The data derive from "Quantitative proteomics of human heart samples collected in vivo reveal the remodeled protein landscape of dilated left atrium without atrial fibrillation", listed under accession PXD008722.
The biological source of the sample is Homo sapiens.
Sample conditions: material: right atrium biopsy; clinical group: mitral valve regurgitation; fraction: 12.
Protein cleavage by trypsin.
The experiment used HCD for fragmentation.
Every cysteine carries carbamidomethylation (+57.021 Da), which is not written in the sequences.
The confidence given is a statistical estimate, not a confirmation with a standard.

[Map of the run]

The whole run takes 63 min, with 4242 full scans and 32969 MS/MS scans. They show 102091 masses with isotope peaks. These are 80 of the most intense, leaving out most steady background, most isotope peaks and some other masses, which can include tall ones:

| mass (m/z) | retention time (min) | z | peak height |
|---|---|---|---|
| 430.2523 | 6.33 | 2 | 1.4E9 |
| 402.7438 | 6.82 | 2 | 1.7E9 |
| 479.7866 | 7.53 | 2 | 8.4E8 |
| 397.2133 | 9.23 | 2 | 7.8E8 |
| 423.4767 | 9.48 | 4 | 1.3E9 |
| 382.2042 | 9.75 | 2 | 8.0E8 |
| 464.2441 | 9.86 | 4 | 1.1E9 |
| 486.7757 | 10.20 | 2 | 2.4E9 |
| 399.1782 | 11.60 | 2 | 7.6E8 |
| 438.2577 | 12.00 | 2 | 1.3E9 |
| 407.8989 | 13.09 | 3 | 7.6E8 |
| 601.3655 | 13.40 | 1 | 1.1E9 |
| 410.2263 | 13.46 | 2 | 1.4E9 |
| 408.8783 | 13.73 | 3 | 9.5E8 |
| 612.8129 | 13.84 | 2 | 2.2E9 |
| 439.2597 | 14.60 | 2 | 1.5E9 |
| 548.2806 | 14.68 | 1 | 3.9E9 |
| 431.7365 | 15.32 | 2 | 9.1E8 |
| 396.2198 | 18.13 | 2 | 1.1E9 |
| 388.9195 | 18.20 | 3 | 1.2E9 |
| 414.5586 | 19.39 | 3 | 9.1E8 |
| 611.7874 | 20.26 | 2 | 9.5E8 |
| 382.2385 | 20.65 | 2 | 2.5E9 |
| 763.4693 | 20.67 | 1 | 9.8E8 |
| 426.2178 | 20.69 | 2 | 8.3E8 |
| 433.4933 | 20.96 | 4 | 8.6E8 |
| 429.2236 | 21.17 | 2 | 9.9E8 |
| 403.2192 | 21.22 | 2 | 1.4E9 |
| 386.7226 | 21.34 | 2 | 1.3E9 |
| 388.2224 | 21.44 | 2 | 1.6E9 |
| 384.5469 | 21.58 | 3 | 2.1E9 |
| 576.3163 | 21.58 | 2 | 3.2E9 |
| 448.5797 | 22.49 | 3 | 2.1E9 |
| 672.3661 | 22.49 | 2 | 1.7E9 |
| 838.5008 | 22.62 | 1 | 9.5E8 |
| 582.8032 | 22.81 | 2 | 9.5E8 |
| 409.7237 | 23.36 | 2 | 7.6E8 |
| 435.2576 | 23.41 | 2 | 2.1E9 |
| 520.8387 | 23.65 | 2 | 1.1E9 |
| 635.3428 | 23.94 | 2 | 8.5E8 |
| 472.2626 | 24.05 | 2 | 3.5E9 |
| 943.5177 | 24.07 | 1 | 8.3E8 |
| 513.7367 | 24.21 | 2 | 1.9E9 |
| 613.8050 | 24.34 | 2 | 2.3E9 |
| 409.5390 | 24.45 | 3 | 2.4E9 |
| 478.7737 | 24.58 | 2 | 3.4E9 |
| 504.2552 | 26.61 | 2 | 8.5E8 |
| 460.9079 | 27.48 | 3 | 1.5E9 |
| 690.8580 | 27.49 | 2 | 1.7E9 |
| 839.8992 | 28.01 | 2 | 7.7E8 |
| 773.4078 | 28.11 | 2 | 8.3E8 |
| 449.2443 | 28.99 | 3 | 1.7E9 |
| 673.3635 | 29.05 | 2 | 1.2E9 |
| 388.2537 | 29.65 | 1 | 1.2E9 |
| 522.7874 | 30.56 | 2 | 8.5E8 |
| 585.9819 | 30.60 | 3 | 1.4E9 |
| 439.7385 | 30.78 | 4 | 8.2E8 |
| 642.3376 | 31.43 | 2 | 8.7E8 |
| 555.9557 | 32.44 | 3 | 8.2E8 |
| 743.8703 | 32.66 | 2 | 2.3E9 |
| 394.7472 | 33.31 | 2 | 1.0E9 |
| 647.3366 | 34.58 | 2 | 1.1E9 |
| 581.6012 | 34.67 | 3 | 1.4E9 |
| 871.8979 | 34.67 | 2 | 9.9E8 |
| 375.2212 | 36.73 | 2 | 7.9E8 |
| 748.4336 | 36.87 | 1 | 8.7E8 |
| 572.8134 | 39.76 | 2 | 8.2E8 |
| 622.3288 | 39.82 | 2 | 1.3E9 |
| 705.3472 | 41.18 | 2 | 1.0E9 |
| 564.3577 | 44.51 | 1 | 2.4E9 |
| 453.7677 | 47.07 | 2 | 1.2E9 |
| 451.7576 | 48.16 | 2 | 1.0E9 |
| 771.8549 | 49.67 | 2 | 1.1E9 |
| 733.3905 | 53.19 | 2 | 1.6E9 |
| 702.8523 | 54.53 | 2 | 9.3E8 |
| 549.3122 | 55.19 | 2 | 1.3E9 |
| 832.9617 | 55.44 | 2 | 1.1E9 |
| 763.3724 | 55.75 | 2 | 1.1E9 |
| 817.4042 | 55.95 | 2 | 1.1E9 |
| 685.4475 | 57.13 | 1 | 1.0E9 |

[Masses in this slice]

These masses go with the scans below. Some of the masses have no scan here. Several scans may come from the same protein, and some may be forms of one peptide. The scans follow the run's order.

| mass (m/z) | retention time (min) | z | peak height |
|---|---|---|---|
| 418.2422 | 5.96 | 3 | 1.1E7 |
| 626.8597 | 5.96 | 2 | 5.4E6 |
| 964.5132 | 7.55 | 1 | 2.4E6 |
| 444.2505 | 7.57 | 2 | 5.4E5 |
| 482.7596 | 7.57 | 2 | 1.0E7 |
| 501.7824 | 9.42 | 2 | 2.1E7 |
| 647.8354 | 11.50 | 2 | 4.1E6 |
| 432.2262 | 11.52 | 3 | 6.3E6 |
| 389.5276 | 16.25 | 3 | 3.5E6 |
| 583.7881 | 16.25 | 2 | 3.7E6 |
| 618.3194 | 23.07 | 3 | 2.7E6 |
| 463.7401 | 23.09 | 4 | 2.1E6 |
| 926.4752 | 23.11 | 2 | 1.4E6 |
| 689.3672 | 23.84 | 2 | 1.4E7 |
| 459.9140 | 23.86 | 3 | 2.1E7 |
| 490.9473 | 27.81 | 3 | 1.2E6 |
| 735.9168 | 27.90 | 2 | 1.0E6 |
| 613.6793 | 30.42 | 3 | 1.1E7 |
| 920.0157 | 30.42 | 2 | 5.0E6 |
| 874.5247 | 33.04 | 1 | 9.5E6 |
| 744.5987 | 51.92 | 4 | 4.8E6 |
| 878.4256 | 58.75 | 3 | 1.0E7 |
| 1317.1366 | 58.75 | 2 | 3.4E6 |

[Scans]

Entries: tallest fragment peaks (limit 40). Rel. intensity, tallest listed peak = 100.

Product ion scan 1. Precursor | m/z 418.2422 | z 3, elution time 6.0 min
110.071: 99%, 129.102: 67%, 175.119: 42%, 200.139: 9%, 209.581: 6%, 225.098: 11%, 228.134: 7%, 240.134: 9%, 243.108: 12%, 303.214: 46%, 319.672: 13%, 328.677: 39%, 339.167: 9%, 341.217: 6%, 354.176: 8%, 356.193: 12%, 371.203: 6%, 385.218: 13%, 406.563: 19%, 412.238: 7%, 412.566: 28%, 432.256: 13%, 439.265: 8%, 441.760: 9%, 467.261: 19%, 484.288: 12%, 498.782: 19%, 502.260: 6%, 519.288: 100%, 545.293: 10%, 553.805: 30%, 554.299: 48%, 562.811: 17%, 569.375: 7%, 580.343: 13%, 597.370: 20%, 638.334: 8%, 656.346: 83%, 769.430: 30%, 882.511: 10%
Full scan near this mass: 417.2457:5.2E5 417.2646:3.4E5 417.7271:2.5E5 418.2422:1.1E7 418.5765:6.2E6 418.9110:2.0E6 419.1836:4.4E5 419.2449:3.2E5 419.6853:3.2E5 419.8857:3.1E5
Peptide candidates:
1. KQNLLHSEKR (prob. 99%)
Source protein: Protein phosphatase 1 regulatory subunit 12A (PPP1R12A, O14974)
Interpreted peaks:
110.071: 99% = immonium H, 129.102: 67% = n/a, 175.119: 42% = y1, 200.139: 9% = int. NL-CO, 209.581: 6% = n/a, 225.098: 11% = int. HS, 228.134: 7% = int. NL, 240.134: 9% = b2-NH3, 243.108: 12% = int. QN, 303.214: 46% = y2, 319.672: 13% = y5-H2O^2, 328.677: 39% = y5^2, 339.167: 9% = n/a, 341.217: 6% = int. NLL, 354.176: 8% = b3-NH3, 356.193: 12% = int. QNL, 371.203: 6% = b3, 385.218: 13% = y6^2, 406.563: 19% = n/a, 412.238: 7% = precursor-H2O^3, 412.566: 28% = precursor-NH3^3, 432.256: 13% = y3, 439.265: 8% = n/a, 441.760: 9% = y7^2, 467.261: 19% = b4-NH3, 484.288: 12% = b4, 498.782: 19% = y8^2, 502.260: 6% = y4-NH3, 519.288: 100% = y4, 545.293: 10% = n/a, 553.805: 30% = y9-H2O^2, 554.299: 48% = y9-NH3^2, 562.811: 17% = y9^2, 569.375: 7% = a5, 580.343: 13% = b5-NH3, 597.370: 20% = b5, 638.334: 8% = y5-H2O, 656.346: 83% = y5, 769.430: 30% = y6, 882.511: 10% = y7

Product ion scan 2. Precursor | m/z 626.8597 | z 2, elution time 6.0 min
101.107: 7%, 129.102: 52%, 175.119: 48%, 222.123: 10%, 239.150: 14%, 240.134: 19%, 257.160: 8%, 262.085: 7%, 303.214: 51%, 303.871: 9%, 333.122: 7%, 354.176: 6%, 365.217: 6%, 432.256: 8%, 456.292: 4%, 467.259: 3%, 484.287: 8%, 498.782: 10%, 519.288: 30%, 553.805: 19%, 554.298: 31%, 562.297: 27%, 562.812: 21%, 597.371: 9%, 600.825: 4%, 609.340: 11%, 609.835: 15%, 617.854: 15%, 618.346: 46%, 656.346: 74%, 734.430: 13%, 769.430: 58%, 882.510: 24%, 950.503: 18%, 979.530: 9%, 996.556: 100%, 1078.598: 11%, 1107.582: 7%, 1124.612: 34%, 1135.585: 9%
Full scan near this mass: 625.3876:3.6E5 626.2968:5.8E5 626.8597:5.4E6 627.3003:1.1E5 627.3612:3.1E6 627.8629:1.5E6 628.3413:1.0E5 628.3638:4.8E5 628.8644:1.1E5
The same neutral mass as scan 1, at another charge and at about the same time. Shared peaks include scan 1's y2, y3, y4, y5, y6, y7, y8^2 and y9^2.
Peptide candidates:
1. KQNLLHSEKR (prob. 99%)
Source protein: Protein phosphatase 1 regulatory subunit 12A (PPP1R12A, O14974)
Interpreted peaks:
101.107: 7% = a1, 129.102: 52% = n/a, 175.119: 48% = y1, 222.123: 10% = n/a, 239.150: 14% = b2-H2O, 240.134: 19% = b2-NH3, 257.160: 8% = b2, 262.085: 7% = n/a, 303.214: 51% = y2, 303.871: 9% = n/a, 333.122: 7% = n/a, 354.176: 6% = b3-NH3, 365.217: 6% = n/a, 432.256: 8% = y3, 456.292: 4% = a4, 467.259: 3% = b4-NH3, 484.287: 8% = b4, 498.782: 10% = y8^2, 519.288: 30% = y4, 553.805: 19% = y9-H2O^2, 554.298: 31% = y9-NH3^2, 562.297: 27% = n/a, 562.812: 21% = y9^2, 597.371: 9% = b5, 600.825: 4% = n/a, 609.340: 11% = n/a, 609.835: 15% = n/a, 617.854: 15% = precursor-H2O^2, 618.346: 46% = precursor-NH3^2, 656.346: 74% = y5, 734.430: 13% = b6, 769.430: 58% = y6, 882.510: 24% = y7, 950.503: 18% = b8, 979.530: 9% = y8-NH3, 996.556: 100% = y8, 1078.598: 11% = b9, 1107.582: 7% = y9-NH3, 1124.612: 34% = y9, 1135.585: 9% = n/a

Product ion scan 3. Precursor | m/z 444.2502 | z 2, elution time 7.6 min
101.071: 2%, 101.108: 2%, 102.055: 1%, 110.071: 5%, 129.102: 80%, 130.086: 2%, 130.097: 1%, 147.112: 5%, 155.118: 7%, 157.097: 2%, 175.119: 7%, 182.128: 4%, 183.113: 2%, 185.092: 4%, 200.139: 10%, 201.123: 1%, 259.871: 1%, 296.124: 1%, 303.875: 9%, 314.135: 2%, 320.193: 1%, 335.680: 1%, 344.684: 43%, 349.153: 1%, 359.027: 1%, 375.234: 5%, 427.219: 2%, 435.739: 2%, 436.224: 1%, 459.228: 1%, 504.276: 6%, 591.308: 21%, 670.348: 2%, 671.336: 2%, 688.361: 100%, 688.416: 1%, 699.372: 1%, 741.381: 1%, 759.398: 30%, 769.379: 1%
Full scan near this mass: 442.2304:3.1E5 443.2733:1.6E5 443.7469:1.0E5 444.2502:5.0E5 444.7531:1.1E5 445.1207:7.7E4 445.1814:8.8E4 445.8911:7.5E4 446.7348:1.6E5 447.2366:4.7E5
Peptide candidates:
1. KAPSEISR (prob. 99%)
Source protein: Dystrophin (DMD, P11532)
Interpreted peaks:
101.071: 2% = n/a, 101.108: 2% = a1, 102.055: 1% = immonium E, 110.071: 5% = n/a, 129.102: 80% = n/a, 130.086: 2% = n/a, 130.097: 1% = n/a, 147.112: 5% = n/a, 155.118: 7% = n/a, 157.097: 2% = int. PS-CO, 175.119: 7% = y1, 182.128: 4% = b2-H2O, 183.113: 2% = b2-NH3, 185.092: 4% = int. PS, 200.139: 10% = b2, 201.123: 1% = int. IS, 259.871: 1% = n/a, 296.124: 1% = int. PSE-H2O, 303.875: 9% = n/a, 314.135: 2% = int. PSE, 320.193: 1% = n/a, 335.680: 1% = y6-H2O^2, 344.684: 43% = y6^2, 349.153: 1% = n/a, 359.027: 1% = n/a, 375.234: 5% = y3, 427.219: 2% = int. PSEI, 435.739: 2% = precursor-NH3^2, 436.224: 1% = n/a, 459.228: 1% = n/a, 504.276: 6% = y4, 591.308: 21% = y5, 670.348: 2% = y6-H2O, 671.336: 2% = y6-NH3, 688.361: 100% = y6, 688.416: 1% = n/a, 699.372: 1% = n/a, 741.381: 1% = y7-H2O, 759.398: 30% = y7, 769.379: 1% = n/a

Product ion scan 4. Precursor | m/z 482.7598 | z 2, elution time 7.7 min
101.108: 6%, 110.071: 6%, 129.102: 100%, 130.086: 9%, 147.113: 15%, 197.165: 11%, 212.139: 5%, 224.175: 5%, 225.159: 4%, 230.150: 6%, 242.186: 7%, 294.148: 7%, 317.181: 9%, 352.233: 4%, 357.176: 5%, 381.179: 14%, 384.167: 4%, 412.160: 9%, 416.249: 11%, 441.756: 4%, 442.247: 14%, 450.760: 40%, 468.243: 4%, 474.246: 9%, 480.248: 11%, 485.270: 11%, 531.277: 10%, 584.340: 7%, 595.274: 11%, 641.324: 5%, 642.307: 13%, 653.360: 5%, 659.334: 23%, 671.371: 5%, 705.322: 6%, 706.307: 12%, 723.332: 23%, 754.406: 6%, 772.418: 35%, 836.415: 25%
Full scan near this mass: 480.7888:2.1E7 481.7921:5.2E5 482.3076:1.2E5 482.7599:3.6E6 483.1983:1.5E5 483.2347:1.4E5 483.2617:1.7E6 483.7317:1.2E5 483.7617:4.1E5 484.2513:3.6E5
Peptide candidates:
1. KLQDVSM(ox)K (prob. 99%)
Source protein: Dystrophin (DMD, P11532)
Interpreted peaks:
101.108: 6% = a1, 110.071: 6% = n/a, 129.102: 100% = y1-H2O, 130.086: 9% = y1-NH3, 147.113: 15% = y1, 197.165: 11% = n/a, 212.139: 5% = n/a, 224.175: 5% = b2-H2O, 225.159: 4% = b2-NH3, 230.150: 6% = y2-CH4SO, 242.186: 7% = b2, 294.148: 7% = y2, 317.181: 9% = y3-CH4SO, 352.233: 4% = b3-H2O, 357.176: 5% = int. LQD, 381.179: 14% = y3, 384.167: 4% = n/a, 412.160: 9% = n/a, 416.249: 11% = y4-CH4SO, 441.756: 4% = n/a, 442.247: 14% = n/a, 450.760: 40% = precursor-CH4SO^2, 468.243: 4% = b4-NH3, 474.246: 9% = precursor-NH3^2, 480.248: 11% = y4, 485.270: 11% = b4, 531.277: 10% = y5-CH4SO, 584.340: 7% = b5, 595.274: 11% = y5, 641.324: 5% = n/a, 642.307: 13% = n/a, 653.360: 5% = b6-H2O, 659.334: 23% = y6-CH4SO, 671.371: 5% = b6, 705.322: 6% = y6-H2O, 706.307: 12% = y6-NH3, 723.332: 23% = y6, 754.406: 6% = b7-CH4SO, 772.418: 35% = y7-CH4SO, 836.415: 25% = y7

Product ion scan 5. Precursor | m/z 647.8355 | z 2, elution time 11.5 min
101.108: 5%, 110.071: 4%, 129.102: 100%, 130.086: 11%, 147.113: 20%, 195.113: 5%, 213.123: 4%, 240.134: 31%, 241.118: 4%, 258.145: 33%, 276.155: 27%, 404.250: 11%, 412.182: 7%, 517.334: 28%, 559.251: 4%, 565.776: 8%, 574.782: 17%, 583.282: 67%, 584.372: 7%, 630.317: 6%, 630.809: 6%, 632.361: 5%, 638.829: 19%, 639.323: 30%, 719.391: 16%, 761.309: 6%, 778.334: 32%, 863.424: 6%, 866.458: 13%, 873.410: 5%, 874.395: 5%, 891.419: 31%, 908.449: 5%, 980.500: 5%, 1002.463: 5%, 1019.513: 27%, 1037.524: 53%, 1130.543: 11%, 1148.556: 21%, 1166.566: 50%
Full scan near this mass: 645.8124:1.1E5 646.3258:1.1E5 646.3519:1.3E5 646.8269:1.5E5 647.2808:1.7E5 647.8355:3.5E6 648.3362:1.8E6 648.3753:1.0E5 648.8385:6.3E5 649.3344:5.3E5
Peptide candidates:
1. KEGNFSDLKEK (prob. 99%)
Source protein: Dystrophin (DMD, P11532)
Interpreted peaks:
101.108: 5% = a1, 110.071: 4% = n/a, 129.102: 100% = y1-H2O, 130.086: 11% = y1-NH3, 147.113: 20% = y1, 195.113: 5% = n/a, 213.123: 4% = n/a, 240.134: 31% = b2-H2O, 241.118: 4% = b2-NH3, 258.145: 33% = b2, 276.155: 27% = y2, 404.250: 11% = y3, 412.182: 7% = b4-NH3, 517.334: 28% = y4, 559.251: 4% = b5-NH3, 565.776: 8% = b10-H2O^2, 574.782: 17% = b10^2, 583.282: 67% = n/a, 584.372: 7% = n/a, 630.317: 6% = n/a, 630.809: 6% = n/a, 632.361: 5% = y5, 638.829: 19% = precursor-H2O^2, 639.323: 30% = precursor-NH3^2, 719.391: 16% = y6, 761.309: 6% = b7-NH3, 778.334: 32% = b7, 863.424: 6% = a8, 866.458: 13% = y7, 873.410: 5% = b8-H2O, 874.395: 5% = b8-NH3, 891.419: 31% = b8, 908.449: 5% = n/a, 980.500: 5% = y8, 1002.463: 5% = n/a, 1019.513: 27% = b9, 1037.524: 53% = y9, 1130.543: 11% = b10-H2O, 1148.556: 21% = b10, 1166.566: 50% = y10

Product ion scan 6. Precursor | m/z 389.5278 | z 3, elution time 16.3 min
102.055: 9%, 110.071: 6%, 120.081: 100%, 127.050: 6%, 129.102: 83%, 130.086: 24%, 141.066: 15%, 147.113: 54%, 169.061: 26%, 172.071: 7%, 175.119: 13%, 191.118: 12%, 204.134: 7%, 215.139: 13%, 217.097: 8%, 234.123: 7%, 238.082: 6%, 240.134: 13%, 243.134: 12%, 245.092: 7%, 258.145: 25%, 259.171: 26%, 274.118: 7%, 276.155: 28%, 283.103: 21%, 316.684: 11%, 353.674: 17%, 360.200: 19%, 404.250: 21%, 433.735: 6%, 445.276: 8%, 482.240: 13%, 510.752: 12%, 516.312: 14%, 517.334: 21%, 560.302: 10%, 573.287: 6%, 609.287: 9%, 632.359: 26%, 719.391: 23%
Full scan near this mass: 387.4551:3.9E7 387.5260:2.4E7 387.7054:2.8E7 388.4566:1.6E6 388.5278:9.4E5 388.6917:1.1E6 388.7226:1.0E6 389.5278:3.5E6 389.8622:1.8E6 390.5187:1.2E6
Against scan 5, this peptide measures about 128.09 Da lighter. Shared peaks include that scan's y1, y2, y3, y4, y5 and y6.
Peptide candidates:
1. EGNFSDLKEK (prob. 99%)
Source protein: Dystrophin (DMD, P11532)
Interpreted peaks:
102.055: 9% = a1, 110.071: 6% = n/a, 120.081: 100% = immonium F, 127.050: 6% = n/a, 129.102: 83% = y1-H2O, 130.086: 24% = y1-NH3, 141.066: 15% = n/a, 147.113: 54% = y1, 169.061: 26% = b2-H2O, 172.071: 7% = int. GN, 175.119: 13% = n/a, 191.118: 12% = n/a, 204.134: 7% = n/a, 215.139: 13% = n/a, 217.097: 8% = n/a, 234.123: 7% = n/a, 238.082: 6% = n/a, 240.134: 13% = n/a, 243.134: 12% = n/a, 245.092: 7% = n/a, 258.145: 25% = y2-H2O, 259.171: 26% = y4^2, 274.118: 7% = n/a, 276.155: 28% = y2, 283.103: 21% = b3-H2O, 316.684: 11% = y5^2, 353.674: 17% = n/a, 360.200: 19% = y6^2, 404.250: 21% = y3, 433.735: 6% = y7^2, 445.276: 8% = n/a, 482.240: 13% = y8-NH3^2, 510.752: 12% = y9-NH3^2, 516.312: 14% = n/a, 517.334: 21% = y4, 560.302: 10% = n/a, 573.287: 6% = n/a, 609.287: 9% = n/a, 632.359: 26% = y5, 719.391: 23% = y6

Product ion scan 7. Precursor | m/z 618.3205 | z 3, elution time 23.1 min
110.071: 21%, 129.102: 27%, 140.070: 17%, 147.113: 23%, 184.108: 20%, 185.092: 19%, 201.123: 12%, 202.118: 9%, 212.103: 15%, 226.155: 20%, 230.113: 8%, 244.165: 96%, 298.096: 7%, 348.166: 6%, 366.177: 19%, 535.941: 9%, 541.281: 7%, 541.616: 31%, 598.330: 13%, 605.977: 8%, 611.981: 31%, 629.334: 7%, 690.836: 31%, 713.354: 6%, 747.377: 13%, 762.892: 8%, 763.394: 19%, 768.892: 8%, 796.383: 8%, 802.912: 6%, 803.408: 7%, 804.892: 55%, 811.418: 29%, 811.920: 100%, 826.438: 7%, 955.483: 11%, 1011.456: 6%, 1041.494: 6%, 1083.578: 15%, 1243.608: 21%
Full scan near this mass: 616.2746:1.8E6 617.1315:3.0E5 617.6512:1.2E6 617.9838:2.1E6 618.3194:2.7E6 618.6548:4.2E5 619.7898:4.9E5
Peptide candidates:
1. DIHCKEIDLVNRDPK via the M+1 peak (prob. 90%)
Source protein: Caveolin-3 (CAV3, P56539)
Interpreted peaks:
110.071: 21% = immonium H, 129.102: 27% = y1-H2O, 140.070: 17% = n/a, 147.113: 23% = y1, 184.108: 20% = n/a, 185.092: 19% = n/a, 201.123: 12% = a2, 202.118: 9% = n/a, 212.103: 15% = n/a, 226.155: 20% = y2-H2O, 230.113: 8% = n/a, 244.165: 96% = y2, 298.096: 7% = n/a, 348.166: 6% = b3-H2O, 366.177: 19% = b3, 535.941: 9% = n/a, 541.281: 7% = n/a, 541.616: 31% = n/a, 598.330: 13% = n/a, 605.977: 8% = n/a, 611.981: 31% = precursor-H2O^3, 629.334: 7% = y5, 690.836: 31% = n/a, 713.354: 6% = n/a, 747.377: 13% = b12^2, 762.892: 8% = n/a, 763.394: 19% = n/a, 768.892: 8% = n/a, 796.383: 8% = b13-NH3^2, 802.912: 6% = n/a, 803.408: 7% = y13-H2O^2, 804.892: 55% = b13^2, 811.418: 29% = n/a, 811.920: 100% = n/a, 826.438: 7% = n/a, 955.483: 11% = n/a, 1011.456: 6% = b8, 1041.494: 6% = n/a, 1083.578: 15% = n/a, 1243.608: 21% = n/a

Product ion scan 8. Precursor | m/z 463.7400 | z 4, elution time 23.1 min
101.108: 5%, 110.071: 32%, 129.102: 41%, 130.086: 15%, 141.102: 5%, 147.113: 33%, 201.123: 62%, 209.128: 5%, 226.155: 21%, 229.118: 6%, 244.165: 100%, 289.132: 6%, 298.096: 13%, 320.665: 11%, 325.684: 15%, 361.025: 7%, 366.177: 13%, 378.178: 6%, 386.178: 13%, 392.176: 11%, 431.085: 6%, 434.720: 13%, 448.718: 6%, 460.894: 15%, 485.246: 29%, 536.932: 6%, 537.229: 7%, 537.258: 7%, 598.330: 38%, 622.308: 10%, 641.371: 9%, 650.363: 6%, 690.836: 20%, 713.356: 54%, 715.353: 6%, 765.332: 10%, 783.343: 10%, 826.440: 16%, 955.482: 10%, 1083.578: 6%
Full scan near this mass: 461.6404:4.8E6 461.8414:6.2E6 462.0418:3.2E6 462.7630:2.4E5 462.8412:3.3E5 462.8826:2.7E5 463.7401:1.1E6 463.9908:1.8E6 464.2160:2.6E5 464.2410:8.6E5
Peptide candidates:
1. DIHCKEIDLVNRDPK (prob. 90%)
Source protein: Caveolin-3 (CAV3, P56539)
Interpreted peaks:
101.108: 5% = immonium K, 110.071: 32% = immonium H, 129.102: 41% = y1-H2O, 130.086: 15% = y1-NH3, 141.102: 5% = n/a, 147.113: 33% = y1, 201.123: 62% = a2, 209.128: 5% = n/a, 226.155: 21% = y2-H2O, 229.118: 6% = b2, 244.165: 100% = y2, 289.132: 6% = int. CK, 298.096: 13% = int. HC, 320.665: 11% = n/a, 325.684: 15% = n/a, 361.025: 7% = n/a, 366.177: 13% = b3, 378.178: 6% = n/a, 386.178: 13% = int. NRD, 392.176: 11% = b6^2, 431.085: 6% = n/a, 434.720: 13% = n/a, 448.718: 6% = b7^2, 460.894: 15% = n/a, 485.246: 29% = int. VNRD, 536.932: 6% = b13^3, 537.229: 7% = n/a, 537.258: 7% = n/a, 598.330: 38% = n/a, 622.308: 10% = n/a, 641.371: 9% = n/a, 650.363: 6% = n/a, 690.836: 20% = n/a, 713.356: 54% = n/a, 715.353: 6% = n/a, 765.332: 10% = b6-H2O, 783.343: 10% = b6, 826.440: 16% = n/a, 955.482: 10% = n/a, 1083.578: 6% = n/a

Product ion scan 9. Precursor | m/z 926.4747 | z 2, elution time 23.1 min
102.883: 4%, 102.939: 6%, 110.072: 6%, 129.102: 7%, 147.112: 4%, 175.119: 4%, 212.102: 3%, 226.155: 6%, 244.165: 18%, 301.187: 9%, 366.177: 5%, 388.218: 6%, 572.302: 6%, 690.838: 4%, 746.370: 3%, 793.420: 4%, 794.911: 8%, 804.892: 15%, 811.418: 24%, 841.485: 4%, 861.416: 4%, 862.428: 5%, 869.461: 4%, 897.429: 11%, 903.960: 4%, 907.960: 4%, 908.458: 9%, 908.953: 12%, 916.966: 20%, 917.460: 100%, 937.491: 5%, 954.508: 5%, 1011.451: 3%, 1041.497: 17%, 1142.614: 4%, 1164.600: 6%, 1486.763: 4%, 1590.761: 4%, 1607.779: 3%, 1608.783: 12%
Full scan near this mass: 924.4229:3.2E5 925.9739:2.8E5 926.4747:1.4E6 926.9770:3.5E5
The same neutral mass as scan 8, at another charge and at about the same time. Shared peaks include scan 8's b3, y1 and y2.
Peptide candidates:
1. DIHCKEIDLVNRDPK (prob. 90%)
Source protein: Caveolin-3 (CAV3, P56539)
Interpreted peaks:
102.883: 4% = n/a, 102.939: 6% = n/a, 110.072: 6% = immonium H, 129.102: 7% = y1-H2O, 147.112: 4% = y1, 175.119: 4% = n/a, 212.102: 3% = n/a, 226.155: 6% = y2-H2O, 244.165: 18% = y2, 301.187: 9% = n/a, 366.177: 5% = b3, 388.218: 6% = n/a, 572.302: 6% = n/a, 690.838: 4% = n/a, 746.370: 3% = n/a, 793.420: 4% = n/a, 794.911: 8% = n/a, 804.892: 15% = b13^2, 811.418: 24% = n/a, 841.485: 4% = y7, 861.416: 4% = n/a, 862.428: 5% = n/a, 869.461: 4% = n/a, 897.429: 11% = n/a, 903.960: 4% = n/a, 907.960: 4% = n/a, 908.458: 9% = n/a, 908.953: 12% = n/a, 916.966: 20% = n/a, 917.460: 100% = precursor-H2O^2, 937.491: 5% = n/a, 954.508: 5% = n/a, 1011.451: 3% = b8, 1041.497: 17% = n/a, 1142.614: 4% = n/a, 1164.600: 6% = n/a, 1486.763: 4% = y12, 1590.761: 4% = b13-H2O, 1607.779: 3% = n/a, 1608.783: 12% = b13

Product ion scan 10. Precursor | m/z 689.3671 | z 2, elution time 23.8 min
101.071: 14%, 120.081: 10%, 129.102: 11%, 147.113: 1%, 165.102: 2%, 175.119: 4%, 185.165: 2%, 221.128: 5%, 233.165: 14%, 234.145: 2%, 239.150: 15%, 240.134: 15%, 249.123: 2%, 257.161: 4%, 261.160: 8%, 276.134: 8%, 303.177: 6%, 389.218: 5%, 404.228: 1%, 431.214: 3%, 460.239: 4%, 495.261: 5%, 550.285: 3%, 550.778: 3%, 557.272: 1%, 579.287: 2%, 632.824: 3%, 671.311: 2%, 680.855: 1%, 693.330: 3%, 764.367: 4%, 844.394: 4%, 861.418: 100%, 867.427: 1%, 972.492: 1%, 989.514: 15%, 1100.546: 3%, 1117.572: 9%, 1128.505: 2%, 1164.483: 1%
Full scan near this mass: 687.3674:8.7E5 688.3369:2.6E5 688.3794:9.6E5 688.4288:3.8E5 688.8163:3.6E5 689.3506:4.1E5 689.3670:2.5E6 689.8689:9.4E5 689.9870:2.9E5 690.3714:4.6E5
Peptide candidates:
1. LFQKPANFEQR (prob. 99%)
Source protein: Dystrophin (DMD, P11532) (or a close relative)
Interpreted peaks:
101.071: 14% = immonium Q, 120.081: 10% = immonium F, 129.102: 11% = n/a, 147.113: 1% = n/a, 165.102: 2% = n/a, 175.119: 4% = y1, 185.165: 2% = n/a, 221.128: 5% = n/a, 233.165: 14% = a2, 234.145: 2% = n/a, 239.150: 15% = n/a, 240.134: 15% = n/a, 249.123: 2% = n/a, 257.161: 4% = int. QK, 261.160: 8% = b2, 276.134: 8% = int. FQ, 303.177: 6% = y2, 389.218: 5% = b3, 404.228: 1% = int. FQK, 431.214: 3% = y7^2, 460.239: 4% = n/a, 495.261: 5% = y8^2, 550.285: 3% = y9-H2O^2, 550.778: 3% = y9-NH3^2, 557.272: 1% = n/a, 579.287: 2% = y4, 632.824: 3% = y10^2, 671.311: 2% = n/a, 680.855: 1% = precursor-NH3^2, 693.330: 3% = y5, 764.367: 4% = y6, 844.394: 4% = y7-NH3, 861.418: 100% = y7, 867.427: 1% = n/a, 972.492: 1% = y8-NH3, 989.514: 15% = y8, 1100.546: 3% = y9-NH3, 1117.572: 9% = y9, 1128.505: 2% = n/a, 1164.483: 1% = n/a

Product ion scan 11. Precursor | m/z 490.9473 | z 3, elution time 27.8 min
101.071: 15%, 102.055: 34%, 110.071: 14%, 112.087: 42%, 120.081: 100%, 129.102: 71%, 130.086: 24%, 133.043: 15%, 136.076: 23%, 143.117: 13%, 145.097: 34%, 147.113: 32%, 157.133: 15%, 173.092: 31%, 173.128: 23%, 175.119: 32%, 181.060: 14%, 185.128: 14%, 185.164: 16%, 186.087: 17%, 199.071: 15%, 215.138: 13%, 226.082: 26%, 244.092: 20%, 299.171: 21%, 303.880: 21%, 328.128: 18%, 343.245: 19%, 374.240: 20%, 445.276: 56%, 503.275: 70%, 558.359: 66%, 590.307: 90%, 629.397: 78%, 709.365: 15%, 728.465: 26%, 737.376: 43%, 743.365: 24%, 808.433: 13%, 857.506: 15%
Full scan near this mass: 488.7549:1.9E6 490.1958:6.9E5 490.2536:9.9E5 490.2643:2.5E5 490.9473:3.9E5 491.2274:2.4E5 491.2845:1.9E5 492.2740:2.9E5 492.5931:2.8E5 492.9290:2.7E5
Peptide candidates:
1. ANKQTAEVALANLK (prob. 99%)
Source protein: Protein bicaudal D homolog 2 (BICD2, Q8TD16) (or a close relative)
Interpreted peaks:
101.071: 15% = immonium Q, 102.055: 34% = immonium E, 110.071: 14% = n/a, 112.087: 42% = n/a, 120.081: 100% = n/a, 129.102: 71% = y1-H2O, 130.086: 24% = y1-NH3, 133.043: 15% = n/a, 136.076: 23% = n/a, 143.117: 13% = n/a, 145.097: 34% = n/a, 147.113: 32% = y1, 157.133: 15% = n/a, 173.092: 31% = n/a, 173.128: 23% = n/a, 175.119: 32% = n/a, 181.060: 14% = n/a, 185.128: 14% = n/a, 185.164: 16% = n/a, 186.087: 17% = b2, 199.071: 15% = n/a, 215.138: 13% = n/a, 226.082: 26% = n/a, 244.092: 20% = n/a, 299.171: 21% = int. LAN, 303.880: 21% = n/a, 328.128: 18% = n/a, 343.245: 19% = n/a, 374.240: 20% = y3, 445.276: 56% = y4, 503.275: 70% = n/a, 558.359: 66% = y5, 590.307: 90% = n/a, 629.397: 78% = y6, 709.365: 15% = n/a, 728.465: 26% = y7, 737.376: 43% = n/a, 743.365: 24% = b7, 808.433: 13% = n/a, 857.506: 15% = y8

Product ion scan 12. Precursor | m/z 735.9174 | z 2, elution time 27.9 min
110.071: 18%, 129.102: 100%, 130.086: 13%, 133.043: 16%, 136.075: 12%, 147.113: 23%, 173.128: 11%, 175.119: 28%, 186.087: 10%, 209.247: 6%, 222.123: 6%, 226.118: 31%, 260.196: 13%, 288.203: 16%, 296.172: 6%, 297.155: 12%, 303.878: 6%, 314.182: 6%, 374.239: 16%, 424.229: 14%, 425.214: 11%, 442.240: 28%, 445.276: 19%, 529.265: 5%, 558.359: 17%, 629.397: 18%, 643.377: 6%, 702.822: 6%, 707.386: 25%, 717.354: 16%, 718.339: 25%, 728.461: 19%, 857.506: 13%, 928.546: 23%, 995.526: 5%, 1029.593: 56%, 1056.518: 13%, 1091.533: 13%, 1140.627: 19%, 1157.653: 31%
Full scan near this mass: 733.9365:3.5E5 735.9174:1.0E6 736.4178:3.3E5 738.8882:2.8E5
Same neutral mass as scan 11, at another charge and at about the same time. Recurring here: scan 11's b2, y1, y3, y4, y5, y6, y7 and y8.
Peptide candidates:
1. ANKQTAEVALANLK (prob. 99%)
Source protein: Protein bicaudal D homolog 2 (BICD2, Q8TD16) (or a close relative)
Interpreted peaks:
110.071: 18% = n/a, 129.102: 100% = y1-H2O, 130.086: 13% = y1-NH3, 133.043: 16% = n/a, 136.075: 12% = n/a, 147.113: 23% = y1, 173.128: 11% = n/a, 175.119: 28% = n/a, 186.087: 10% = b2, 209.247: 6% = n/a, 222.123: 6% = n/a, 226.118: 31% = n/a, 260.196: 13% = y2, 288.203: 16% = n/a, 296.172: 6% = b3-H2O, 297.155: 12% = b3-NH3, 303.878: 6% = n/a, 314.182: 6% = b3, 374.239: 16% = y3, 424.229: 14% = b4-H2O, 425.214: 11% = b4-NH3, 442.240: 28% = b4, 445.276: 19% = y4, 529.265: 5% = n/a, 558.359: 17% = y5, 629.397: 18% = y6, 643.377: 6% = y12^2, 702.822: 6% = n/a, 707.386: 25% = n/a, 717.354: 16% = n/a, 718.339: 25% = n/a, 728.461: 19% = y7, 857.506: 13% = y8, 928.546: 23% = y9, 995.526: 5% = n/a, 1029.593: 56% = y10, 1056.518: 13% = n/a, 1091.533: 13% = n/a, 1140.627: 19% = y11-NH3, 1157.653: 31% = y11

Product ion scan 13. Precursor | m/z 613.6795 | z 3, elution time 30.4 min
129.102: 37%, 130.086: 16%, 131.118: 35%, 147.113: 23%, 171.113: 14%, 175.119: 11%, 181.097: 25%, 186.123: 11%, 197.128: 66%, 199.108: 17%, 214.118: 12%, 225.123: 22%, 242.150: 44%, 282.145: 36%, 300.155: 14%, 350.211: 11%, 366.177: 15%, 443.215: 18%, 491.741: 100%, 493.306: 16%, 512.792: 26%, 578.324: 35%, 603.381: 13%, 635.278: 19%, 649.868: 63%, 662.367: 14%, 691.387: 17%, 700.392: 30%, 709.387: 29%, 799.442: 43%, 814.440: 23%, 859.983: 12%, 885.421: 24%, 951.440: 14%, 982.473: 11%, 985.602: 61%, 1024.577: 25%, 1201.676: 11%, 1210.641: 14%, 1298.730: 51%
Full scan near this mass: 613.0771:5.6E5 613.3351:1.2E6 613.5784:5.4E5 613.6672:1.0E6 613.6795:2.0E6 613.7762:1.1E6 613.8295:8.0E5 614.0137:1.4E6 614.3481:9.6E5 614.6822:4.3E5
Peptide candidates:
1. IQPTTPSEPTAIKSQLK (prob. 90%)
Source protein: Dystrophin (DMD, P11532)
Interpreted peaks:
129.102: 37% = y1-H2O, 130.086: 16% = y1-NH3, 131.118: 35% = n/a, 147.113: 23% = y1, 171.113: 14% = n/a, 175.119: 11% = n/a, 181.097: 25% = n/a, 186.123: 11% = n/a, 197.128: 66% = n/a, 199.108: 17% = n/a, 214.118: 12% = n/a, 225.123: 22% = b2-NH3, 242.150: 44% = b2, 282.145: 36% = int. PTT-H2O, 300.155: 14% = int. PTT, 350.211: 11% = n/a, 366.177: 15% = n/a, 443.215: 18% = n/a, 491.741: 100% = n/a, 493.306: 16% = y9^2, 512.792: 26% = n/a, 578.324: 35% = n/a, 603.381: 13% = y5, 635.278: 19% = n/a, 649.868: 63% = y12^2, 662.367: 14% = n/a, 691.387: 17% = y13-H2O^2, 700.392: 30% = y13^2, 709.387: 29% = n/a, 799.442: 43% = y15^2, 814.440: 23% = n/a, 859.983: 12% = n/a, 885.421: 24% = n/a, 951.440: 14% = n/a, 982.473: 11% = n/a, 985.602: 61% = y9, 1024.577: 25% = n/a, 1201.676: 11% = y11, 1210.641: 14% = n/a, 1298.730: 51% = y12

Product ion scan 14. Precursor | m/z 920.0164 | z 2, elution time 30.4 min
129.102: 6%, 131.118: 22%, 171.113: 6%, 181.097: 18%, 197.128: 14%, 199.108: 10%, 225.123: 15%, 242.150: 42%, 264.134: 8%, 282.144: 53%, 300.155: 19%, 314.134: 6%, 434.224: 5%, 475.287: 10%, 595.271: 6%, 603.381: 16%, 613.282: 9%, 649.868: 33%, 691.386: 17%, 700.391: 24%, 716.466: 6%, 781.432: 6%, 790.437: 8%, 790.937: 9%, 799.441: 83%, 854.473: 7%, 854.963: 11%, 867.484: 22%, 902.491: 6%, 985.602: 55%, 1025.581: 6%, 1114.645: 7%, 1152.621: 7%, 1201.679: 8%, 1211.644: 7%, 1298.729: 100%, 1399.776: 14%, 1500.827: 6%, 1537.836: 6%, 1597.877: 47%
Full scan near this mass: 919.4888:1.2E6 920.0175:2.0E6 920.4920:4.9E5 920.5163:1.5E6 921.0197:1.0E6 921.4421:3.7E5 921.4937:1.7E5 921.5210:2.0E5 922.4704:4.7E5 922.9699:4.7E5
Same neutral mass as scan 13, in a different charge state and at about the same time. Recurring here: that scan's b2, y5, y9, y11, y12, y12^2, y13^2 and y15^2.
Peptide candidates:
1. IQPTTPSEPTAIKSQLK (prob. 99%)
Source protein: Dystrophin (DMD, P11532)
Interpreted peaks:
129.102: 6% = y1-H2O, 131.118: 22% = n/a, 171.113: 6% = int. PT-CO, 181.097: 18% = int. PT-H2O, 197.128: 14% = n/a, 199.108: 10% = int. PT, 225.123: 15% = b2-NH3, 242.150: 42% = b2, 264.134: 8% = n/a, 282.144: 53% = int. PTT-H2O, 300.155: 19% = int. PTT, 314.134: 6% = int. PSE, 434.224: 5% = n/a, 475.287: 10% = y4, 595.271: 6% = n/a, 603.381: 16% = y5, 613.282: 9% = int. PTTPSE, 649.868: 33% = y12^2, 691.386: 17% = y13-H2O^2, 700.391: 24% = y13^2, 716.466: 6% = y6, 781.432: 6% = n/a, 790.437: 8% = y15-H2O^2, 790.937: 9% = y15-H2O^2 isotope, 799.441: 83% = y15^2, 854.473: 7% = y16-H2O^2, 854.963: 11% = y16-NH3^2, 867.484: 22% = n/a, 902.491: 6% = n/a, 985.602: 55% = y9, 1025.581: 6% = n/a, 1114.645: 7% = y10, 1152.621: 7% = n/a, 1201.679: 8% = y11, 1211.644: 7% = n/a, 1298.729: 100% = y12, 1399.776: 14% = y13, 1500.827: 6% = y14, 1537.836: 6% = n/a, 1597.877: 47% = y15

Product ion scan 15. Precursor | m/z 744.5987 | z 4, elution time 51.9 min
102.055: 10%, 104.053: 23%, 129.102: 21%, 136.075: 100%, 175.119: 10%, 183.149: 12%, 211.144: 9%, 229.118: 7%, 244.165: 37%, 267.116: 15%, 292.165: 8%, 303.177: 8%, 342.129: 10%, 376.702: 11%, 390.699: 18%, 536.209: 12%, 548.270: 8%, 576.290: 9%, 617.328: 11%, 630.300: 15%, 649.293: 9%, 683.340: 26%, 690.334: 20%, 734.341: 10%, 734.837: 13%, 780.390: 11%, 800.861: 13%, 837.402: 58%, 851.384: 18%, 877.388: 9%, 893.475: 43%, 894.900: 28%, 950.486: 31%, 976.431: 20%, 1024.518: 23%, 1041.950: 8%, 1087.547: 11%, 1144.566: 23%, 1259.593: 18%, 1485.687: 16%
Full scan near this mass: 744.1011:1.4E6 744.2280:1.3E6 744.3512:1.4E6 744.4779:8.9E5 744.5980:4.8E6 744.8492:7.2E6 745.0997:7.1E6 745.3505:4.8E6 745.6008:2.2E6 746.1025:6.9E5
Peptide candidates:
1. YKVEYPIMYSTDPEN(deam)GHIFNCIQR (prob. 98%)
Source protein: Glutathione S-transferase 3, mitochondrial (MGST3, O14880)
Interpreted peaks:
102.055: 10% = immonium E, 104.053: 23% = immonium M, 129.102: 21% = n/a, 136.075: 100% = immonium Y, 175.119: 10% = y1, 183.149: 12% = int. PI-CO, 211.144: 9% = int. PI, 229.118: 7% = int. VE, 244.165: 37% = n/a, 267.116: 15% = n/a, 292.165: 8% = b2, 303.177: 8% = y2, 342.129: 10% = int. DPE, 376.702: 11% = n/a, 390.699: 18% = b6^2, 536.209: 12% = int. PEN(deam)GH, 548.270: 8% = n/a, 576.290: 9% = y4, 617.328: 11% = n/a, 630.300: 15% = y10^2, 649.293: 9% = int. PEN(deam)GHI, 683.340: 26% = b5, 690.334: 20% = y5, 734.341: 10% = y12-H2O^2, 734.837: 13% = y12-NH3^2, 780.390: 11% = b6, 800.861: 13% = y13^2, 837.402: 58% = y6, 851.384: 18% = y14^2, 877.388: 9% = n/a, 893.475: 43% = b7, 894.900: 28% = y15^2, 950.486: 31% = y7, 976.431: 20% = y16^2, 1024.518: 23% = b8, 1041.950: 8% = y17^2, 1087.547: 11% = y8, 1144.566: 23% = y9, 1259.593: 18% = y10, 1485.687: 16% = y12

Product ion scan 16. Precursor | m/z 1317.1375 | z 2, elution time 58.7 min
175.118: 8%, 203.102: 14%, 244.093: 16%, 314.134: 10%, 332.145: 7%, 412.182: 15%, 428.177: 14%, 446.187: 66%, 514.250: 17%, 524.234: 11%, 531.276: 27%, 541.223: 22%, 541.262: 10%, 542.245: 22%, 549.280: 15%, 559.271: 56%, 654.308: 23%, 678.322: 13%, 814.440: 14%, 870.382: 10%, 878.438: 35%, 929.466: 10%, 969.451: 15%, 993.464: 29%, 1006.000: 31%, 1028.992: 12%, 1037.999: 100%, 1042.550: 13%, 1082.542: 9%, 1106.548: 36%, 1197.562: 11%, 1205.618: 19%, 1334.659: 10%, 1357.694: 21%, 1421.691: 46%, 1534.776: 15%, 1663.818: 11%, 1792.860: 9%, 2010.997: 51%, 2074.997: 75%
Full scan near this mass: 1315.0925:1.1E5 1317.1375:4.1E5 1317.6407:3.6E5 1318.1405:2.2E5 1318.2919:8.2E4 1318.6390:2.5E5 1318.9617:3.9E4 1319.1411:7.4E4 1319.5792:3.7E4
Peptide candidates:
1. TTENIPGGAEEISEVLDSLENLM(ox)R (prob. 99%)
Source protein: Dystrophin (DMD, P11532)
Interpreted peaks:
175.118: 8% = y1, 203.102: 14% = b2, 244.093: 16% = int. EN, 314.134: 10% = b3-H2O, 332.145: 7% = b3, 412.182: 15% = int. PGGAE, 428.177: 14% = b4-H2O, 446.187: 66% = b4, 514.250: 17% = n/a, 524.234: 11% = n/a, 531.276: 27% = a5, 541.223: 22% = int. PGGAEE, 541.262: 10% = b5-H2O, 542.245: 22% = b5-NH3, 549.280: 15% = y4, 559.271: 56% = b5, 654.308: 23% = n/a, 678.322: 13% = y5, 814.440: 14% = y7-CH4SO, 870.382: 10% = n/a, 878.438: 35% = y7, 929.466: 10% = y8-CH4SO, 969.451: 15% = n/a, 993.464: 29% = y8, 1006.000: 31% = y19-CH4SO^2, 1028.992: 12% = y19-H2O^2, 1037.999: 100% = y19^2, 1042.550: 13% = y9-CH4SO, 1082.542: 9% = n/a, 1106.548: 36% = y9, 1197.562: 11% = n/a, 1205.618: 19% = y10, 1334.659: 10% = y11, 1357.694: 21% = y12-CH4SO, 1421.691: 46% = y12, 1534.776: 15% = y13, 1663.818: 11% = y14, 1792.860: 9% = y15, 2010.997: 51% = y19-CH4SO, 2074.997: 75% = y19

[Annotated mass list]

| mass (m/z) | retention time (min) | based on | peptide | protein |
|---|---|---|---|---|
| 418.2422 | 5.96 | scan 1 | KQNLLHSEKR | PPP1R12A |
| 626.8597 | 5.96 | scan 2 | KQNLLHSEKR | PPP1R12A |
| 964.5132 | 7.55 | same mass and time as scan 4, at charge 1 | KLQDVSM(ox)K | DMD |
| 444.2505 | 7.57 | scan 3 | KAPSEISR | DMD |
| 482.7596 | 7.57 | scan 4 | KLQDVSM(ox)K | DMD |
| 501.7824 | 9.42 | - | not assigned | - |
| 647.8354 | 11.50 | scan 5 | KEGNFSDLKEK | DMD |
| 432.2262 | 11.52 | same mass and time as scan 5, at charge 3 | KEGNFSDLKEK | DMD |
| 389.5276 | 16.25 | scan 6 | EGNFSDLKEK | DMD |
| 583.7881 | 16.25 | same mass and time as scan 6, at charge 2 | EGNFSDLKEK | DMD |
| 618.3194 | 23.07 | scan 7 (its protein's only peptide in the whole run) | DIHCKEIDLVNRDPK via the M+1 peak | CAV3 (rests on one peptide) |
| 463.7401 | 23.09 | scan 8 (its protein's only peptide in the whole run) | DIHCKEIDLVNRDPK | CAV3 (rests on one peptide) |
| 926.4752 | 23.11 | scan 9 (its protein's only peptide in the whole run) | DIHCKEIDLVNRDPK | CAV3 (rests on one peptide) |
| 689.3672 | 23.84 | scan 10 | LFQKPANFEQR | DMD (or a close relative) |
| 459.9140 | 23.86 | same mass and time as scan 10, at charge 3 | LFQKPANFEQR | DMD (or a close relative) |
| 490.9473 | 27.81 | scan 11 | ANKQTAEVALANLK | BICD2 (or a close relative) |
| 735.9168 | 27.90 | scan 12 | ANKQTAEVALANLK | BICD2 (or a close relative) |
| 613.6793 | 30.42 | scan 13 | IQPTTPSEPTAIKSQLK | DMD |
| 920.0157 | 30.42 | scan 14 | IQPTTPSEPTAIKSQLK | DMD |
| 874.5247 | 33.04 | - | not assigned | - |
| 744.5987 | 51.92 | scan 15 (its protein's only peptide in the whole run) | YKVEYPIMYSTDPEN(deam)GHIFNCIQR | MGST3 (rests on one peptide) |
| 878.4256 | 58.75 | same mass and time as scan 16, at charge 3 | TTENIPGGAEEISEVLDSLENLM(ox)R | DMD |
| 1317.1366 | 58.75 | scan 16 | TTENIPGGAEEISEVLDSLENLM(ox)R | DMD |

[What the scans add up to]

- Scans 3, 4, 5, 6, 10, 13, 14 and 16: 7 peptides of Dystrophin (DMD, P11532). These scans cover residues 752-762, 855-871, 1009-1016, 1291-1314, 1450-1457 and 1460-1470 of its 3685 residues. 1 of the peptides could also come from a close relative.